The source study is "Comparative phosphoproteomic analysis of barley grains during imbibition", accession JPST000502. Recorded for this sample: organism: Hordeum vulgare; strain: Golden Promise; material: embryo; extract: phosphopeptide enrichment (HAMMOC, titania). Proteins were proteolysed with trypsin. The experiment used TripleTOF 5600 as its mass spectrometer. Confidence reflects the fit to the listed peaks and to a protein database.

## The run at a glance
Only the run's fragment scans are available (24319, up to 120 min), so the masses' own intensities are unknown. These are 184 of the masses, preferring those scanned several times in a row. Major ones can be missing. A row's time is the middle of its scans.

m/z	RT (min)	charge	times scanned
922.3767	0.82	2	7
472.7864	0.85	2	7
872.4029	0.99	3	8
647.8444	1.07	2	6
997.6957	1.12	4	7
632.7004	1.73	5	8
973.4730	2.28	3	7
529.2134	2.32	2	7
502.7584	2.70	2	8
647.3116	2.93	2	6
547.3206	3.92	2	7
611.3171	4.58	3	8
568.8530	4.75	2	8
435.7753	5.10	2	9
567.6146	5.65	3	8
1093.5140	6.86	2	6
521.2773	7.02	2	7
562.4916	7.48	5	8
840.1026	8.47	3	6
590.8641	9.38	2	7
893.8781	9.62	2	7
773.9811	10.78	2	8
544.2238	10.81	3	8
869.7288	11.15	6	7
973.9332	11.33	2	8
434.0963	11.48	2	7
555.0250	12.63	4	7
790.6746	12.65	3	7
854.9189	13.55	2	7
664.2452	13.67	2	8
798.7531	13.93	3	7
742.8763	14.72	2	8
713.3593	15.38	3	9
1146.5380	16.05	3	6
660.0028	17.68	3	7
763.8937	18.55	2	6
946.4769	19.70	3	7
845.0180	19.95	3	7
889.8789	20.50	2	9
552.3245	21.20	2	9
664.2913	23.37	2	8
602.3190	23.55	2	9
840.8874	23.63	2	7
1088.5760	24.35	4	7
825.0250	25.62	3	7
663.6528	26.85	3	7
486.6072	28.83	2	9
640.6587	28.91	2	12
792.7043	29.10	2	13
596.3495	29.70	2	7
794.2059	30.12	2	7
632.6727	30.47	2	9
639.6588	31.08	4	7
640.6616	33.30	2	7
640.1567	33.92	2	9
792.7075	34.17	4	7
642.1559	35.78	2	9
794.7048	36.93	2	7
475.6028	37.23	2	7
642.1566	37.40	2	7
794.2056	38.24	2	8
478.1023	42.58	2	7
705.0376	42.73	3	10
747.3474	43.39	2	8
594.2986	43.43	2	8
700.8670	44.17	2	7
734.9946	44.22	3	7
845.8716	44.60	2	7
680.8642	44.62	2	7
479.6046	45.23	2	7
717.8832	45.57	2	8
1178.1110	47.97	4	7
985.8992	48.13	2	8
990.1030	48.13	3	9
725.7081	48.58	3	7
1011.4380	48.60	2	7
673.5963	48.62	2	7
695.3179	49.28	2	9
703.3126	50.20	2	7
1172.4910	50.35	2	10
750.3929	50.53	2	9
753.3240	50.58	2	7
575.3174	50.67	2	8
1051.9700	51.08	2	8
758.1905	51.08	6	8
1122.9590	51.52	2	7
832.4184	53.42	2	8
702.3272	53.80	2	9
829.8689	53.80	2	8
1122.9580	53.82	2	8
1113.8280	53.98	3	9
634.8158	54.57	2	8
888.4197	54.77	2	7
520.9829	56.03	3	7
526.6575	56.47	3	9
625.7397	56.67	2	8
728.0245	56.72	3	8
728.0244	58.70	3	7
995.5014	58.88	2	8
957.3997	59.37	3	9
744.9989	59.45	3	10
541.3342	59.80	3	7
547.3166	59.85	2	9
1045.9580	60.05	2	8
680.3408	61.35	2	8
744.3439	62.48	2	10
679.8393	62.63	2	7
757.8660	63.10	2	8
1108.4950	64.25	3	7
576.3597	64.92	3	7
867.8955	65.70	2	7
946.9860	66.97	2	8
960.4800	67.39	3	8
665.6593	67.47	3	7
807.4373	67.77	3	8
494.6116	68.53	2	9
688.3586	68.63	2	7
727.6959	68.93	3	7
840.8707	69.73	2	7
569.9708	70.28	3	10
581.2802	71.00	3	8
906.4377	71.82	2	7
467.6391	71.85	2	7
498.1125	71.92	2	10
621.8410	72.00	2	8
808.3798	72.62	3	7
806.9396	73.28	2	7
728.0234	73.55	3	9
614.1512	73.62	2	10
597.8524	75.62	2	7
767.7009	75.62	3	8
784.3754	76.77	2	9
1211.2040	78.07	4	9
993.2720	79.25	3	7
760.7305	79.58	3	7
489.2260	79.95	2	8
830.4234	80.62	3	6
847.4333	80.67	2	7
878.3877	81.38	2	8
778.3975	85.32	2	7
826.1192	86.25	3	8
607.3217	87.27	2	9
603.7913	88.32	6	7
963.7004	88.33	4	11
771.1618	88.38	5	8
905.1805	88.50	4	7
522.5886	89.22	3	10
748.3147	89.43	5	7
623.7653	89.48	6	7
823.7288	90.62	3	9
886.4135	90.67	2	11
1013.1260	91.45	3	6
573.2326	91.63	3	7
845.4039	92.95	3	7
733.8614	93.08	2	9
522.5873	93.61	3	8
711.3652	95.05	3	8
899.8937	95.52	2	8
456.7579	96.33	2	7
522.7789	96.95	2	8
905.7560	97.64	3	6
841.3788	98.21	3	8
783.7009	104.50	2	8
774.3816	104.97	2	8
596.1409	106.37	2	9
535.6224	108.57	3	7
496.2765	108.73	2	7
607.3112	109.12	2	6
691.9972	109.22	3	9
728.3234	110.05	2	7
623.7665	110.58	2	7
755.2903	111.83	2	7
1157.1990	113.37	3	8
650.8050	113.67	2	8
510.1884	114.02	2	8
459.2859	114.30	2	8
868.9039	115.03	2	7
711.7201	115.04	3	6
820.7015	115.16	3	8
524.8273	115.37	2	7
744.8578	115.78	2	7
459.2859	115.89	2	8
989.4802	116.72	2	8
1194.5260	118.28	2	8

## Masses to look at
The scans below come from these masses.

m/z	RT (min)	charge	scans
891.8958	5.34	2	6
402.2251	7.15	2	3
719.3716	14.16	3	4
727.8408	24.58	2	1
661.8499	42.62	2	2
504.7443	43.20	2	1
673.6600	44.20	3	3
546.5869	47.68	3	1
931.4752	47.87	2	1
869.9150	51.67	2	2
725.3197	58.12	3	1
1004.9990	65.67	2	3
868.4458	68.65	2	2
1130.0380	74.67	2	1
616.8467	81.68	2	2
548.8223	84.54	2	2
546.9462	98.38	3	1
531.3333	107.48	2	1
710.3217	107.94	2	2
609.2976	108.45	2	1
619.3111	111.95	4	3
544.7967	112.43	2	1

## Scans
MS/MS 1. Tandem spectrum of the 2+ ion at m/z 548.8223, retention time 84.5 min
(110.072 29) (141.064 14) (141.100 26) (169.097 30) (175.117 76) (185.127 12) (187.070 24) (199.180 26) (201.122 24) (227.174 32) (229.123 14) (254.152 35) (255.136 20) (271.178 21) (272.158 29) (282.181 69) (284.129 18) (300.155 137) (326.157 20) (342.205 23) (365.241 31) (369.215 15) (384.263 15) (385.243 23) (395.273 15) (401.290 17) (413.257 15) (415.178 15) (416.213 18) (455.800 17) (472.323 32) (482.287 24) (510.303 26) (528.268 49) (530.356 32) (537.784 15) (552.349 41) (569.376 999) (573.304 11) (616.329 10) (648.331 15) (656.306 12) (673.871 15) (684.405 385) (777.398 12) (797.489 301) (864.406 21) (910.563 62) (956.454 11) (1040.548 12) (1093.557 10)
Assignments:
- y5, 569.376
- y6, 684.405
- y7, 797.489
- b3, 300.155
- y1, 175.117
- int(PAL), 282.181
- y8, 910.563
- b5, 528.268
- y5-NH3, 552.349
- int(II), 227.174
- y4, 472.323
- int(PA), 169.097
- a3, 272.158
- int(II-CO), 199.180
- b2, 187.070
- y2-NH3, 271.178
- y3, 401.290
- y3-NH3, 384.263
- int(AL), 185.127
Best hit: ADIIDPALLR
Certainty: 75%
Not ruled out: ADILDPALLR - 25%

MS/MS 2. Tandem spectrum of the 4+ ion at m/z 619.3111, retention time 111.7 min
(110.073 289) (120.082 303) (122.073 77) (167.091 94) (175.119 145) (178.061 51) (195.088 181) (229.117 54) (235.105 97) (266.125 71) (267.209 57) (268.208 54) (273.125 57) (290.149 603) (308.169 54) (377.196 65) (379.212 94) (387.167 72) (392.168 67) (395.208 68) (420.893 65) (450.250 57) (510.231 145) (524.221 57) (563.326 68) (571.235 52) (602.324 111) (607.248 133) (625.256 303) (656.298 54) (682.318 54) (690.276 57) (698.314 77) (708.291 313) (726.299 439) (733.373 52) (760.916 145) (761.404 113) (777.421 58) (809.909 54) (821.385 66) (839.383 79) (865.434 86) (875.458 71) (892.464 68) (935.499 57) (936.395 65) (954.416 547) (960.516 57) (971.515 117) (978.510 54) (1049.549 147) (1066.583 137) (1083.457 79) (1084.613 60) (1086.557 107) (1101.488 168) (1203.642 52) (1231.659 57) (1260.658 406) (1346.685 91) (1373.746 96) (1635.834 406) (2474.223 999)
Assignments:
- p, 2474.223
- y2, 290.149
- b9, 954.416
- b7, 726.299
- y11, 1260.658
- y14, 1635.834
- b7-H2O, 708.291
- immonium F, 120.082
- b6, 625.256
- immonium H, 110.073
- b2, 195.088
- b10, 1101.488
- y9-NH3, 1049.549
- b5, 510.231
- y1, 175.119
- y13++, 760.916
- y9, 1066.583
- b6-H2O, 607.248
- y10++, 602.324
- y12, 1373.746
- a2, 167.091
- int(IGHA), 379.212
- y7-NH3, 865.434
- b8, 839.383
- b10-H2O, 1083.457
- a7, 698.314
- y3-H2O, 387.167
- int(GHA), 266.125
- b4, 395.208
- b8-H2O, 821.385
- b4-H2O, 377.196
- y11+++, 420.893
- b9-H2O, 936.395
- y2-NH3, 273.125
- int(HRDD), 524.221
- y8-NH3, 978.510
- int(ID), 229.117
- b3, 308.169
- y14-NH3++, 809.909
- y10, 1203.642
Best hit: HGLSDDTIDFIGHALALHRDDR
Certainty: 99%

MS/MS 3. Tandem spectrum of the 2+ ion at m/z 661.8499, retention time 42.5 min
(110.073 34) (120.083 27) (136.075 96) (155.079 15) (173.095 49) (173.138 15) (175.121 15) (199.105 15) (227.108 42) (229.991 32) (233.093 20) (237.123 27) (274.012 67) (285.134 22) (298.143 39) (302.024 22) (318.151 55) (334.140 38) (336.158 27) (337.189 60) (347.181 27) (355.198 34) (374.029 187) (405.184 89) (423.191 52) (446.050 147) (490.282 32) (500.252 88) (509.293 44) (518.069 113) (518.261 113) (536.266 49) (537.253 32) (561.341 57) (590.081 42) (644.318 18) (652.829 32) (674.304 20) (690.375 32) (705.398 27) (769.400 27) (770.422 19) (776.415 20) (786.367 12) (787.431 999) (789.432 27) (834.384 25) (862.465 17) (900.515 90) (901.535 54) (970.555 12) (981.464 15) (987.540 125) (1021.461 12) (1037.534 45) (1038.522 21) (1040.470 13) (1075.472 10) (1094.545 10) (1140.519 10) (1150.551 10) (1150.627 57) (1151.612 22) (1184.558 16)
Assignments:
- y7, 787.431
- y9, 987.540
- b5-H2O, 518.261
- immonium Y, 136.075
- y8, 900.515
- b4-H2O, 405.184
- y6-NH3++, 337.189
- y10, 1150.627
- y5, 561.341
- b3-H2O, 318.151
- b4, 423.191
- b2, 173.095
- b5, 536.266
- int(PEA), 298.143
- y6, 690.375
- b3, 336.158
- y7-NH3, 770.422
- y1, 175.121
- b2-H2O, 155.079
Best hit: ATYSLPEATTLR
Certainty: 99%

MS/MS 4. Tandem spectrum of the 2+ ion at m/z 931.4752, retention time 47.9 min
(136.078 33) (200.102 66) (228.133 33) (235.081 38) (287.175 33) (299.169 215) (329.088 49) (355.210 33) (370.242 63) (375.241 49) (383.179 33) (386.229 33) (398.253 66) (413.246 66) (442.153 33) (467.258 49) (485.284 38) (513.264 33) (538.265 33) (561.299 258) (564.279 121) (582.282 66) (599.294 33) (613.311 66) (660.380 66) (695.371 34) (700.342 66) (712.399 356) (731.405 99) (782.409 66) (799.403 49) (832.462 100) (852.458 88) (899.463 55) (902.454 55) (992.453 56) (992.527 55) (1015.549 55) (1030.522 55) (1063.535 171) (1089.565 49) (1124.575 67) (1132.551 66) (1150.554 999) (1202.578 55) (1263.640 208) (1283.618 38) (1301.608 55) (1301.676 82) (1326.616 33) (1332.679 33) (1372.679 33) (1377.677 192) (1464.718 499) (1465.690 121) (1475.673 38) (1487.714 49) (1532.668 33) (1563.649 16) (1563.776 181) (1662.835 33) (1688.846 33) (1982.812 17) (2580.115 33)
Assignments:
- y11, 1150.554
- y14, 1464.718
- b7, 712.399
- y5, 561.299
- b3, 299.169
- y12, 1263.640
- y13, 1377.677
- y15, 1563.776
- y10, 1063.535
- y8, 832.462
- y7, 731.405
- b9-H2O, 852.458
- b13, 1301.676
- y6, 660.380
- y11-H2O, 1132.551
- b2, 200.102
- b6-NH3, 582.282
- b8-NH3, 782.409
- b12, 1202.578
- y3, 375.241
- b5-H2O, 467.258
- b15, 1487.714
- b13-H2O, 1283.618
- b7-NH3, 695.371
- int(QV), 228.133
- b14, 1372.679
- y16, 1662.835
Best hit: AQVVSNISAC[Carbamidomethyl]TAVADTVR
Certainty: 99%

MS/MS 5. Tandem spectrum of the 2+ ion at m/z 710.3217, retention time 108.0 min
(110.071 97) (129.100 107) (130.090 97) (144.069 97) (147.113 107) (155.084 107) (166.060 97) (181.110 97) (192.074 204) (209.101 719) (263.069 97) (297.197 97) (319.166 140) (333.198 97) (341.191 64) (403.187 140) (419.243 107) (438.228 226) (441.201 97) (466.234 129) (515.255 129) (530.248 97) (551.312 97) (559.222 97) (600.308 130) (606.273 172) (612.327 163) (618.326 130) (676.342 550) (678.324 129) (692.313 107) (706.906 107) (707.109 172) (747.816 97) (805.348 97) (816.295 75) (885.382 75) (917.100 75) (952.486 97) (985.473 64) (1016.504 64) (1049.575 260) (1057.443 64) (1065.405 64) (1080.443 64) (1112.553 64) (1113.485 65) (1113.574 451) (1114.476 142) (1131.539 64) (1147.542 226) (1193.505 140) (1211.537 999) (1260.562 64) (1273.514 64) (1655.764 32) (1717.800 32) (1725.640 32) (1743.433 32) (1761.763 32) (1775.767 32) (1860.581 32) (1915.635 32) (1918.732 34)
Assignments:
- y11, 1211.537
- b2, 209.101
- y6, 676.342
- y11-H3PO4, 1113.574
- y11-CH4SO, 1147.542
- y11++, 606.273
- y10, 1114.476
- y3, 319.166
- y11-H2O, 1193.505
- p-CH4SO++, 678.324
- y1, 147.113
- immonium H, 110.071
- a2, 181.110
- y10-H3PO4, 1016.504
- y9, 1057.443
- b12, 1273.514
Best hit: AHPGSLT[Phospho]PM[Oxidation]LGDK
Certainty: 65%
Not ruled out: AHPGS[Phospho]LTPM[Oxidation]LGDK - 35%

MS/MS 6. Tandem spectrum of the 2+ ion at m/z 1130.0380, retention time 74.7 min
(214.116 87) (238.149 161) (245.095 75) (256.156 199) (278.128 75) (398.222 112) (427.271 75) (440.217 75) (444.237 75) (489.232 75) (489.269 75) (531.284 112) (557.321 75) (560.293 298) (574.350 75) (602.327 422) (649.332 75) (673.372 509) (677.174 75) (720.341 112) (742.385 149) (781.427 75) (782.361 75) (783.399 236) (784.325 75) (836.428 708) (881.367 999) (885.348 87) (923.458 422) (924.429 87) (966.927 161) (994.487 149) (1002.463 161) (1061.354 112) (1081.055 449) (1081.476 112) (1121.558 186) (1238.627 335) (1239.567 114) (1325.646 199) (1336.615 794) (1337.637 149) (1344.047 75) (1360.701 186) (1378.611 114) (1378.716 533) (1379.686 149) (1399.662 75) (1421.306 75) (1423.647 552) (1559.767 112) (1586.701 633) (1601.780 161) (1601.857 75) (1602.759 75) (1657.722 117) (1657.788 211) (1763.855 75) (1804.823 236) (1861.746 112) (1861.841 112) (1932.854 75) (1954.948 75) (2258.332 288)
Assignments:
- y9, 881.367
- y14, 1336.615
- b9, 836.428
- y16, 1586.701
- y15, 1423.647
- b15, 1378.716
- b8, 673.372
- p-H3PO4++, 1081.055
- b7, 602.327
- b10, 923.458
- y14-H3PO4, 1238.627
- y6, 560.293
- y9-H3PO4, 783.399
- y18, 1804.823
- y15-H3PO4, 1325.646
- b12, 1121.558
- b15-H2O, 1360.701
- y20++, 966.927
- y21++, 1002.463
- b18-H3PO4, 1601.780
- y17, 1657.722
- y13, 1239.567
- y11, 1081.476
- y17-H3PO4, 1559.767
- y19, 1861.841
- int(AAA), 214.116
- y8, 784.325
- y19-H3PO4, 1763.855
- y20, 1932.854
Best hit: LAAAAGFAYSPTGSLPGS[Phospho]PSAASK
Certainty: 75%
Not ruled out: LAAAAGFAYSPTGSLPGSPSAAS[Phospho]K - 15%; LAAAAGFAYSPTGSLPGSPS[Phospho]AASK - 5%

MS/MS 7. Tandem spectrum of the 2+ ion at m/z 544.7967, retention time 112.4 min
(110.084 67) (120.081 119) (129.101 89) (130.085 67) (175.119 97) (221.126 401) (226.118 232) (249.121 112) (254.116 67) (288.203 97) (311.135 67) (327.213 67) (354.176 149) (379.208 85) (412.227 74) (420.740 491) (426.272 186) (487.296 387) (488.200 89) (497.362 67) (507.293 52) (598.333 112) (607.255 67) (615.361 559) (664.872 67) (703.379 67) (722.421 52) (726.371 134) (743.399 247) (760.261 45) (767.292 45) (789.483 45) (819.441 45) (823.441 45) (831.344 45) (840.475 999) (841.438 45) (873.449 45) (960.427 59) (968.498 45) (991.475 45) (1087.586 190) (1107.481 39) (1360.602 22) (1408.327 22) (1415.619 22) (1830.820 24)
Assignments:
- y8, 840.475
- y6, 615.361
- y8++, 420.740
- a2, 221.126
- y5, 487.296
- int(PQ), 226.118
- int(PQQ), 354.176
- immonium F, 120.081
- b2, 249.121
- y6-NH3, 598.333
- y1, 175.119
- y2, 288.203
- y8-NH3++, 412.227
- y8-NH3, 823.441
Best hit: TFPQQAGAIR
Certainty: 99%

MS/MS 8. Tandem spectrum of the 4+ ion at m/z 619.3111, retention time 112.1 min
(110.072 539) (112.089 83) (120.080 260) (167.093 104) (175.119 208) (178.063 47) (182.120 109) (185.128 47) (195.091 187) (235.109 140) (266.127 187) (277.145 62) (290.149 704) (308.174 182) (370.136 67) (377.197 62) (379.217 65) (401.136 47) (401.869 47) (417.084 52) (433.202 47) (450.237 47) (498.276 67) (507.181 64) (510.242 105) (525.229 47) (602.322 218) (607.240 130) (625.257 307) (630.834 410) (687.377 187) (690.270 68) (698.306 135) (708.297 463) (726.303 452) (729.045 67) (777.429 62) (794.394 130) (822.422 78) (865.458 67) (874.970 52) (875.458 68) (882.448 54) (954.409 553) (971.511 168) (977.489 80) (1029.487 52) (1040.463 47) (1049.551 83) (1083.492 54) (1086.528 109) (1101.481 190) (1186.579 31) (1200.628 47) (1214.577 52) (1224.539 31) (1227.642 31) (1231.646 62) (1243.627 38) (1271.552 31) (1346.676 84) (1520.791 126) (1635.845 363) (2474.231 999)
The same precursor as scan 2 and at about the same time. Shared peaks include scan 2's b6, b7, b9, b10, y1, y2, y10++ and y14.
Assignments:
- p, 2474.231
- y2, 290.149
- b9, 954.409
- immonium H, 110.072
- b7-H2O, 708.297
- b7, 726.303
- y11++, 630.834
- y14, 1635.845
- b6, 625.257
- immonium F, 120.080
- y10++, 602.322
- y1, 175.119
- b10, 1101.481
- int(GHA), 266.127
- b2, 195.091
- y12++, 687.377
- b3, 308.174
- b6-H2O, 607.240
- y6-NH3, 794.394
- y13, 1520.791
- a2, 167.093
- immonium R-NH3, 112.089
- y9-NH3, 1049.551
- y8++, 498.276
- b20+++, 729.045
- b4-H2O, 377.197
- b10-H2O, 1083.492
- y7, 882.448
- b11, 1214.577
- y15++, 874.970
- int(AL), 185.128
- y11-NH3, 1243.627
- a11, 1186.579
Best hit: HGLSDDTIDFIGHALALHRDDR
Certainty: 99%

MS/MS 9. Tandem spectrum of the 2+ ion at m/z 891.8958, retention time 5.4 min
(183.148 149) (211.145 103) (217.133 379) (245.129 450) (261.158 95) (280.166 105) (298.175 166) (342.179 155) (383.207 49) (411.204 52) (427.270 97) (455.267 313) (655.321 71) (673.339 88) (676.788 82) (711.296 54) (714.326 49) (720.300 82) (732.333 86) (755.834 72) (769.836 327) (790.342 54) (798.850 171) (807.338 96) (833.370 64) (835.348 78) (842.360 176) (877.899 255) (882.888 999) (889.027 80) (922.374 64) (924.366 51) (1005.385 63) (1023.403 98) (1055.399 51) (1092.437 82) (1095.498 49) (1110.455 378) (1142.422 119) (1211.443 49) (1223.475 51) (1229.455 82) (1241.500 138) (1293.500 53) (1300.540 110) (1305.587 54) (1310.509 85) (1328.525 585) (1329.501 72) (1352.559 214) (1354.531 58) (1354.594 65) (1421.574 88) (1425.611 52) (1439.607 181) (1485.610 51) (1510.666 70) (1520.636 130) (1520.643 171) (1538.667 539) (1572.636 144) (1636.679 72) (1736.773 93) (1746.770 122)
Assignments: -
Best hit: none found

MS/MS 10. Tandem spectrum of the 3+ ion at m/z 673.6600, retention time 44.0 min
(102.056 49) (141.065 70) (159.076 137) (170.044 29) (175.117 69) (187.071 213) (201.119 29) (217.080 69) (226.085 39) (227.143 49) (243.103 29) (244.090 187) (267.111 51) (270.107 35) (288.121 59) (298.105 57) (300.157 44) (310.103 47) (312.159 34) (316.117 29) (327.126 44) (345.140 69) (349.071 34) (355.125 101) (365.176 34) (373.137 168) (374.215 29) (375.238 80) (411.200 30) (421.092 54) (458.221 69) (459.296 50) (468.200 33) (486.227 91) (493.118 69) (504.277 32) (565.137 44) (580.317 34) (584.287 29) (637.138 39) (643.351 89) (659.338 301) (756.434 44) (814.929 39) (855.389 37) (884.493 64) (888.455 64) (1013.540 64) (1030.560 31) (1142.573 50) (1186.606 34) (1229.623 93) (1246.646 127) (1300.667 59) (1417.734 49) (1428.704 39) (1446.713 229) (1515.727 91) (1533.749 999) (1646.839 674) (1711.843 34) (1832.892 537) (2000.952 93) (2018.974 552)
Assignments:
- y13, 1533.749
- y14, 1646.839
- p, 2018.974
- y16, 1832.892
- y11++, 659.338
- y12, 1446.713
- b2, 187.071
- b3, 244.090
- b4, 373.137
- a2, 159.076
- y10, 1246.646
- b4-H2O, 355.125
- y10-NH3, 1229.623
- y13-H2O, 1515.727
- b5, 486.227
- y5-NH3, 643.351
- y3, 375.238
- a4, 345.140
- y1, 175.117
- int(SE), 217.080
- a5, 458.221
- y15++, 888.455
- y7-NH3, 884.493
- y8-NH3, 1013.540
- int(SEA), 288.121
- y11-NH3, 1300.667
- y9-NH3, 1142.573
- immonium E, 102.056
- y6-NH3, 756.434
- int(GEI), 300.157
- y14-H2O++, 814.929
- y12-H2O, 1428.704
- b3-H2O, 226.085
- int(SEA-H2O), 270.107
- y9++, 580.317
- b5-H2O, 468.200
- y4, 504.277
- y8, 1030.560
Best hit: GEGEISEASEEQIRELSR
Certainty: 99%

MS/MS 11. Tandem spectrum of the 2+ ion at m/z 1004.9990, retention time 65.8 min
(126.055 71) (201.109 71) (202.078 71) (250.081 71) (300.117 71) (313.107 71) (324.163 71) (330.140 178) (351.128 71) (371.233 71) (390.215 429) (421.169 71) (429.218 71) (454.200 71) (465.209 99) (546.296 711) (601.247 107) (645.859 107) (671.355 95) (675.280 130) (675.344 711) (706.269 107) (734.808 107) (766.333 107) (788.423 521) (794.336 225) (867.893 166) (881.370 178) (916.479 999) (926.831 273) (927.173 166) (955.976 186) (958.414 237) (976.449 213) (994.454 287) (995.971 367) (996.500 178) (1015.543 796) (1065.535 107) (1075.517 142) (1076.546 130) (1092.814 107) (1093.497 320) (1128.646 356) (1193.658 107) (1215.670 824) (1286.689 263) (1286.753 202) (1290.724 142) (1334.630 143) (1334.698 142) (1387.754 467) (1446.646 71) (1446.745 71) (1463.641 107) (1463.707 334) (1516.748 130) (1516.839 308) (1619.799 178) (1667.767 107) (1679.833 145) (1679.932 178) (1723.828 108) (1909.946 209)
Assignments:
- y8, 916.479
- y11, 1215.670
- y9, 1015.543
- y5, 546.296
- y6, 675.344
- y7, 788.423
- y13, 1387.754
- y3, 390.215
- y10, 1128.646
- b13, 1463.707
- b10, 1093.497
- b9, 994.454
- y12, 1286.689
- b7, 794.336
- b9-H2O, 976.449
- p-NH3++, 996.500
- b3, 330.140
- b8, 881.370
- b15, 1619.799
- y15, 1679.833
- b10-H2O, 1075.517
- b6-NH3, 706.269
- a7, 766.333
- int(QYE), 421.169
Best hit: SNQYETASLVQIEGVNTR
Certainty: 99%

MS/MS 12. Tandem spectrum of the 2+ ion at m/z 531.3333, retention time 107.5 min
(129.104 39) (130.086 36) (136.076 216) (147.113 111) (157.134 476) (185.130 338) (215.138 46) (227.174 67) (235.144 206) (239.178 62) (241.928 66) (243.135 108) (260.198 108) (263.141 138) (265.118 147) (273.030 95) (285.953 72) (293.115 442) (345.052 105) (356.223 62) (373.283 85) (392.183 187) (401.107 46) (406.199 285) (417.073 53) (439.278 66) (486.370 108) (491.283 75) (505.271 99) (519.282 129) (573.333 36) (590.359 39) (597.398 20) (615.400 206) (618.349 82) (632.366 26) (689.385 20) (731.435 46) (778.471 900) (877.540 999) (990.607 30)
Assignments:
- y7, 877.540
- y6, 778.471
- a2, 157.134
- int(YE), 293.115
- b2, 185.130
- int(YEL), 406.199
- immonium Y, 136.076
- int(VY-CO), 235.144
- y5, 615.400
- int(VYE), 392.183
- int(YE-CO), 265.118
- int(VY), 263.141
- int(YELL), 519.282
- y1, 147.113
- int(EL), 243.135
- y2, 260.198
- y4, 486.370
- int(LVYE), 505.271
- y3, 373.283
- y7++, 439.278
- int(EL-CO), 215.138
- y1-H2O, 129.104
- y1-NH3, 130.086
- y8, 990.607
- y5-H2O, 597.398
- b6, 689.385
Best hit: ALVYELLIK
Certainty: 99%

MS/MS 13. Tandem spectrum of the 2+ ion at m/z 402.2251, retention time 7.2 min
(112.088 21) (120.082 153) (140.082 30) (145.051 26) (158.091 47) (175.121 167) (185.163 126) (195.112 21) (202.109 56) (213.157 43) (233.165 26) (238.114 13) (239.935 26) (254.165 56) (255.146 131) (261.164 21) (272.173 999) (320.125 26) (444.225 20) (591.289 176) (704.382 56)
Assignments:
- y2, 272.173
- y5, 591.289
- y1, 175.121
- immonium F, 120.082
- y2-NH3, 255.146
- a2, 185.163
- y6, 704.382
- y2-H2O, 254.165
- y1-NH3, 158.091
- b2, 213.157
- int(LF-CO), 233.165
- int(FGD), 320.125
- immonium R-NH3, 112.088
- int(LF), 261.164
- y4, 444.225
Best hit: VLFGDPR
Certainty: 99%

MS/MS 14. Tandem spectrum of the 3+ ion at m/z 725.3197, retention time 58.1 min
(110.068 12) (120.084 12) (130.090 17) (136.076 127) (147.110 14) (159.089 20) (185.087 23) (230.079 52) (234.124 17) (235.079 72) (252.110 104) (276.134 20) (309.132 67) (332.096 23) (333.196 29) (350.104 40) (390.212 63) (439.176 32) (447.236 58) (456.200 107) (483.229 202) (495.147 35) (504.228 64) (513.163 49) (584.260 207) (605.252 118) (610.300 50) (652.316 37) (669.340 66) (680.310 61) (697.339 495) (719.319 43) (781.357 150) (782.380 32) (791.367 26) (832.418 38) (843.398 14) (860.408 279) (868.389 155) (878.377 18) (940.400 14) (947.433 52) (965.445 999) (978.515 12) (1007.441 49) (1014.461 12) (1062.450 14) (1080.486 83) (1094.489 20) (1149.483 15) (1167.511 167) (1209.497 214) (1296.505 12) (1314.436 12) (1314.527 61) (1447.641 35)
Assignments:
- y9, 965.445
- b6, 697.339
- b7, 860.408
- b10, 1209.497
- b5, 584.260
- y9++, 483.229
- y11, 1167.511
- y8, 868.389
- y7, 781.357
- immonium Y, 136.076
- b10++, 605.252
- b4, 456.200
- b2, 252.110
- y10, 1080.486
- b2-NH3, 235.079
- b3, 309.132
- b8++, 504.228
- y3, 390.212
- b6-NH3, 680.310
- y12, 1314.527
- y4, 447.236
- y9-H2O, 947.433
- y5, 610.300
- int(YM[Oxidation]SD), 513.163
- b8, 1007.441
- p-H2O+++, 719.319
- int(M[Oxidation]SD), 350.104
- b4-NH3, 439.176
- y2, 333.196
- immonium W, 159.089
- int(FQ), 276.134
- b9, 1094.489
- y11-H2O, 1149.483
- y1, 147.110
- y10-H2O, 1062.450
Best hit: NHGFQLYM[Oxidation]SDPSGNYGGWK
Certainty: 99%

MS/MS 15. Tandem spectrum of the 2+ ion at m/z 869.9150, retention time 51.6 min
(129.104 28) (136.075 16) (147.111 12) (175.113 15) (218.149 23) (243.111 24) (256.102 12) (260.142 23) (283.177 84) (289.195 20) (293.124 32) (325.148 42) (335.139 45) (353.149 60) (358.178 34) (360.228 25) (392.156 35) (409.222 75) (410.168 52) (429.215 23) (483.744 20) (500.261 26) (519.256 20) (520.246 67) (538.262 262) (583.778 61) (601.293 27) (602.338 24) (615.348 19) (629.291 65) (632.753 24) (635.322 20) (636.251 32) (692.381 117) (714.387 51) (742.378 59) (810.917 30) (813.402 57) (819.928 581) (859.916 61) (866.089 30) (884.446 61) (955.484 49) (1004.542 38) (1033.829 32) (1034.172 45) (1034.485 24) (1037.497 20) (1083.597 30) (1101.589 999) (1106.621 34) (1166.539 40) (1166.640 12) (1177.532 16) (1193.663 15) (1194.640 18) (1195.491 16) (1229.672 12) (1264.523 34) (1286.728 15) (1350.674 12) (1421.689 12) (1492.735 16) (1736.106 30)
Assignments: -
Best hit: unidentified

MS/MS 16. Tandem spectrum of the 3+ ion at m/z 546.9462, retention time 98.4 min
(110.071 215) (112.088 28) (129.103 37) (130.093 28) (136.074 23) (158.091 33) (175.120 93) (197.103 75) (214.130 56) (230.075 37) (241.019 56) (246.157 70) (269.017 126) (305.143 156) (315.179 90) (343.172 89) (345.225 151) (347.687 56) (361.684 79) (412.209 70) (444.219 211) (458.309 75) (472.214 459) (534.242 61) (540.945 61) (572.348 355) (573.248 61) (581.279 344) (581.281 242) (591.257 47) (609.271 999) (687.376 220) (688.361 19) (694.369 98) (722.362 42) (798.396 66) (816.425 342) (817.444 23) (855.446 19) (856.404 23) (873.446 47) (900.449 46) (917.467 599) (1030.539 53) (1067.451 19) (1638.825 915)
Assignments:
- b5, 609.271
- p, 1638.825
- y8, 917.467
- b4, 472.214
- y5, 572.348
- a5, 581.279
- y7, 816.425
- y6, 687.376
- immonium H, 110.071
- a4, 444.219
- b5++, 305.143
- y3, 345.225
- y1, 175.120
- a3, 315.179
- b3, 343.172
- b6++, 361.684
- y4, 458.309
- b2-NH3, 197.103
- y2, 246.157
- b7++, 412.209
- y7-H2O, 798.396
- b9++, 534.242
- p-H2O+++, 540.945
- b2, 214.130
- y9, 1030.539
- b10++, 591.257
- y8-NH3, 900.449
- b6, 722.362
- y1-NH3, 158.091
- immonium R-NH3, 112.088
Best hit: GREEHITEDNLVAR
Certainty: 99%

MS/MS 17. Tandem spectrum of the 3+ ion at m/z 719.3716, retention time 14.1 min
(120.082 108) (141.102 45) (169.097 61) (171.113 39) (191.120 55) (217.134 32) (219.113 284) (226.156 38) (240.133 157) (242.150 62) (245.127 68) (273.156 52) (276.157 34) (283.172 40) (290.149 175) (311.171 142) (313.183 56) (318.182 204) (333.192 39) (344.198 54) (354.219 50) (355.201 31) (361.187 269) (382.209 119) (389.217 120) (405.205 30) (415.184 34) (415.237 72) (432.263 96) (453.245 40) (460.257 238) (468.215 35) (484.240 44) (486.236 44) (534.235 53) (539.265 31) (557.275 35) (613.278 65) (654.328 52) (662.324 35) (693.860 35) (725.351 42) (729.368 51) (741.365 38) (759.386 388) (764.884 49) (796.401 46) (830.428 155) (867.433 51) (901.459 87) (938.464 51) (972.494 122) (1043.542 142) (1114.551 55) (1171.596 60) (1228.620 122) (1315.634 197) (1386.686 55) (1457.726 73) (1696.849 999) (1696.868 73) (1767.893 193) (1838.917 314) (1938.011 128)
Assignments:
- y19, 1696.849
- y6, 759.386
- y21, 1838.917
- b2, 219.113
- b5, 460.257
- b3, 318.182
- y14, 1315.634
- y20, 1767.893
- int(AAP), 240.133
- y7, 830.428
- int(AAPA), 311.171
- y10, 1043.542
- y22, 1938.011
- y13, 1228.620
- y9, 972.494
- b4, 389.217
- int(PAAAA), 382.209
- immonium F, 120.082
- a5, 432.263
- y8, 901.459
- y16, 1457.726
- int(AVA), 242.150
- int(AP), 169.097
- y12, 1171.596
- y15, 1386.686
- a2, 191.120
- y4, 534.235
- y16++, 729.368
- y17++, 764.884
- int(AP-CO), 141.102
- int(PKEE), 484.240
- int(AV), 171.113
- int(PK), 226.156
- y6-H2O, 741.365
- y5, 662.324
- y15++, 693.860
- y2, 276.157
- y3, 405.205
Best hit: FAVAAPAAAASGGAAAAAPKEEEK
Certainty: 99%

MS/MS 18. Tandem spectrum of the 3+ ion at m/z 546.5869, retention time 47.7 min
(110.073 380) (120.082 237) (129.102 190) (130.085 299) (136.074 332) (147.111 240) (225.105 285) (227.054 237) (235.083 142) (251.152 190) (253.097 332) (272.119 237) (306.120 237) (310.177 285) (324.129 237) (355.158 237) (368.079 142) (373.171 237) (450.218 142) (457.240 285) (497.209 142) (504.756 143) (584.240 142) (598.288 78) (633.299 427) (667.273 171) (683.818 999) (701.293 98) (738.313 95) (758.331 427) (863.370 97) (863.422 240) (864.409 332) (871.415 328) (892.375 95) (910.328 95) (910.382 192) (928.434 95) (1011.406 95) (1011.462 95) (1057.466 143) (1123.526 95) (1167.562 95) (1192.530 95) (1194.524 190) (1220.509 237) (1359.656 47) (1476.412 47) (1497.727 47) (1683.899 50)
Assignments:
- y12++, 683.818
- y6, 758.331
- y11++, 633.299
- immonium H, 110.073
- immonium Y, 136.074
- y7, 871.415
- y1-NH3, 130.085
- y2, 310.177
- y3, 457.240
- y1, 147.111
- immonium F, 120.082
- b3, 272.119
- int(ADH), 324.129
- b4-H2O, 355.158
- b4, 373.171
- y1-H2O, 129.102
- y10, 1194.524
- y9, 1123.526
Best hit: DGVTAADHLGEDFYK
Certainty: 99%

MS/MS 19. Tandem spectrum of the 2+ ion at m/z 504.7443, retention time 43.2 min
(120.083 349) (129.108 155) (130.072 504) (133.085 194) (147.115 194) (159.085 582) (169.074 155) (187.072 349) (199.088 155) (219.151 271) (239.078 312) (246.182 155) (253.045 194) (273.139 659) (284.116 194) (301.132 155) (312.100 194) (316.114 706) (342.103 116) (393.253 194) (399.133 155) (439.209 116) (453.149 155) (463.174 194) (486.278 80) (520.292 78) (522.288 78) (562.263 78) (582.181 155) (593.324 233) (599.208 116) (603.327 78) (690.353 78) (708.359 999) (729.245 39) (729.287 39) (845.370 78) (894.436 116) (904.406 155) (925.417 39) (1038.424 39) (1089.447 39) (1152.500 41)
Assignments:
- y6, 708.359
- int(DAE), 316.114
- a2, 273.139
- immonium F, 120.083
- int(DA), 187.072
- y5, 593.324
- y1, 147.115
- y3, 393.253
- y2, 246.182
- b2, 301.132
- b3-NH3, 399.133
- y7-NH3++, 439.209
- b5-NH3, 599.208
- y7, 894.436
- y4, 522.288
- y6-H2O, 690.353
Best hit: NWDAEFVK
Certainty: 99%

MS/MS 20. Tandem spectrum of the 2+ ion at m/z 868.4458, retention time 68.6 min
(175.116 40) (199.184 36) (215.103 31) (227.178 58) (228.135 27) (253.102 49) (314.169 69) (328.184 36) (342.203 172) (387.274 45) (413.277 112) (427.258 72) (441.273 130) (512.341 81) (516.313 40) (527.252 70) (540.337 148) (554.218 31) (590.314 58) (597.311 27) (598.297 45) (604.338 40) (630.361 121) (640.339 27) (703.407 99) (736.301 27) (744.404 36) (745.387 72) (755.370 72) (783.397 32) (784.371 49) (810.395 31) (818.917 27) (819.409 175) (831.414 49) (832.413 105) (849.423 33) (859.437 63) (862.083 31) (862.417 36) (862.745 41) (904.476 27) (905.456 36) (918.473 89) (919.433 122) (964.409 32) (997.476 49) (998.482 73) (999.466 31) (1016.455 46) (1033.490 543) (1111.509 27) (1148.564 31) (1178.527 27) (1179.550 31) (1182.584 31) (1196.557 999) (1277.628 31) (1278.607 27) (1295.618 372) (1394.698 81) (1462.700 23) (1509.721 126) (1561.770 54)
Assignments:
- y10, 1196.557
- y9, 1033.490
- y11, 1295.618
- b3, 342.203
- b5, 540.337
- b4, 441.273
- y13, 1509.721
- y8, 919.433
- y5, 630.361
- a4, 413.277
- y7, 832.413
- b6, 703.407
- y12, 1394.698
- y13++, 755.370
- int(LDVV), 427.258
- y6, 745.387
- int(DVV), 314.169
- p-H2O++, 859.437
- b2, 227.178
- b14, 1561.770
- y9-NH3, 1016.455
- y3, 387.274
- y1, 175.116
- y4, 516.313
- a2, 199.184
- y10-NH3, 1179.550
- int(DV), 215.103
- y11-H2O, 1277.628
- y10-H2O, 1178.527
- b8, 904.476
- y11-NH3, 1278.607
- b13, 1462.700
Best hit: LLDVVYNSSN[Deamidated]NELVR
Certainty: 95%

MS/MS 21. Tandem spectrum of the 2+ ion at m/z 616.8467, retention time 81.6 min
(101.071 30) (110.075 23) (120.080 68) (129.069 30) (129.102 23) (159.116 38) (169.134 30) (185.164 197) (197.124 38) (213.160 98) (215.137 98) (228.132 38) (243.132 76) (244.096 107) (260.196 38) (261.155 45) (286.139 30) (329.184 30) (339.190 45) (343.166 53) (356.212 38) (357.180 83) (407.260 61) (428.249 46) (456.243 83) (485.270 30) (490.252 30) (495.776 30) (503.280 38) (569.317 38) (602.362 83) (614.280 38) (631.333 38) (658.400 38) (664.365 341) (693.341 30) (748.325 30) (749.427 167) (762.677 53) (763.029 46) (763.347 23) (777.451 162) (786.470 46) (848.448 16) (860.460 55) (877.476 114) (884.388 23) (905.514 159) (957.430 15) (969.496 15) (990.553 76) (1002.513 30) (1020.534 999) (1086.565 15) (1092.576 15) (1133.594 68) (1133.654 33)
Assignments:
- y10, 1020.534
- y6, 664.365
- a2, 185.164
- y7, 777.451
- y9, 905.514
- b2, 213.160
- b5, 456.243
- immonium F, 120.080
- y3, 407.260
- a5, 428.249
- y2, 260.196
- int(IDG), 286.139
- y10-H2O, 1002.513
- y1-H2O, 129.102
- b11, 1086.565
Best hit: VIDGAIGAEFLK
Certainty: 99%

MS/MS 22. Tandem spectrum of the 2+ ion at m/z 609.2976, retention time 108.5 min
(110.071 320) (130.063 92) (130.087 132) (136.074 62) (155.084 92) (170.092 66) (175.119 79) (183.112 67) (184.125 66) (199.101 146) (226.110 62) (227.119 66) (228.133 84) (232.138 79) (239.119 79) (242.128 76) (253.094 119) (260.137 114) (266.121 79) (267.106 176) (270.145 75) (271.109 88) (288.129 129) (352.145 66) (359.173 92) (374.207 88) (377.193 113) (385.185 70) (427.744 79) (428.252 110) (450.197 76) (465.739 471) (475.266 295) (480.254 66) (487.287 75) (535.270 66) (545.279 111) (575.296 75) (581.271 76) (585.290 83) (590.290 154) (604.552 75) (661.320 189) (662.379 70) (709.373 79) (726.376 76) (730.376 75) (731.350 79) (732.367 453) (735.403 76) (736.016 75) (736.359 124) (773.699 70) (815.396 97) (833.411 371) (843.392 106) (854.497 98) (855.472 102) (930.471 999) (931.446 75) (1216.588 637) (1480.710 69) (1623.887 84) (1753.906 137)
Assignments:
- y10, 930.471
- y10++, 465.739
- y8, 732.367
- y9, 833.411
- y5, 475.266
- y7, 661.320
- y6, 590.290
- b2, 288.129
- a2, 260.137
- y9-H2O, 815.396
- y4, 374.207
- y1, 175.119
- y2, 232.138
- int(PTA), 270.145
- b3, 385.185
Best hit: WTPTAADTAAGR
Certainty: 99%

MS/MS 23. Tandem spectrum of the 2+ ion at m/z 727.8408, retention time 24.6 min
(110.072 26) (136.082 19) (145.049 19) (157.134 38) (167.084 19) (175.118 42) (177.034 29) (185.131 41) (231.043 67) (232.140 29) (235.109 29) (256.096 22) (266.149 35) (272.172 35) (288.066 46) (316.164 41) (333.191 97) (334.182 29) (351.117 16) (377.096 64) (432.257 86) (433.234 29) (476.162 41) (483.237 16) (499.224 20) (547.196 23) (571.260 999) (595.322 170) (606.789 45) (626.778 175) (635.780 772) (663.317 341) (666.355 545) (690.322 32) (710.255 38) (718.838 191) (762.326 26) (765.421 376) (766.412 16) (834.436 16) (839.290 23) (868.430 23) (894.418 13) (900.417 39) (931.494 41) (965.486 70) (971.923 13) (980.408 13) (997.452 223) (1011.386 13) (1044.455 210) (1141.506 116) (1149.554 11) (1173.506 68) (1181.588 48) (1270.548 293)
Assignments:
- y9++, 635.780
- y6, 666.355
- y7, 765.421
- y9, 1270.548
- p-H2O++, 718.838
- y9-H2O++, 626.778
- y5, 595.322
- y3, 333.191
- y4, 432.257
- y8, 1173.506
- y1, 175.118
- b2, 185.131
- y3-NH3, 316.164
- a2, 157.134
- y2, 232.140
- int(AY), 235.109
Best hit: LAPC[Glutathione]VAYVTGR
Certainty: 90%

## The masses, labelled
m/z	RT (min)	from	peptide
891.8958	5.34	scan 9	unknown
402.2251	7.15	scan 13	VLFGDPR
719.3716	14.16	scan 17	FAVAAPAAAASGGAAAAAPKEEEK
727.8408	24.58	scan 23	LAPC[Glutathione]VAYVTGR
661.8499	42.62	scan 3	ATYSLPEATTLR
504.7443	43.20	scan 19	NWDAEFVK
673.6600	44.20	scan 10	GEGEISEASEEQIRELSR
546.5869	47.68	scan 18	DGVTAADHLGEDFYK
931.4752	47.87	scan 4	AQVVSNISAC[Carbamidomethyl]TAVADTVR
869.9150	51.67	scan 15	unknown
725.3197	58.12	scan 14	NHGFQLYM[Oxidation]SDPSGNYGGWK
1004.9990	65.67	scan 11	SNQYETASLVQIEGVNTR
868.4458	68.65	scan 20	LLDVVYNSSN[Deamidated]NELVR
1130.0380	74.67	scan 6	LAAAAGFAYSPTGSLPGS[Phospho]PSAASK (site uncertain)
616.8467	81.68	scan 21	VIDGAIGAEFLK
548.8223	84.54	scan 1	ADIIDPALLR (I or L uncertain)
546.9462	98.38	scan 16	GREEHITEDNLVAR
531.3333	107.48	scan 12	ALVYELLIK
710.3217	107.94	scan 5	AHPGSLT[Phospho]PM[Oxidation]LGDK (site uncertain)
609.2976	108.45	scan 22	WTPTAADTAAGR
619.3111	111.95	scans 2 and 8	HGLSDDTIDFIGHALALHRDDR
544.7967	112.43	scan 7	TFPQQAGAIR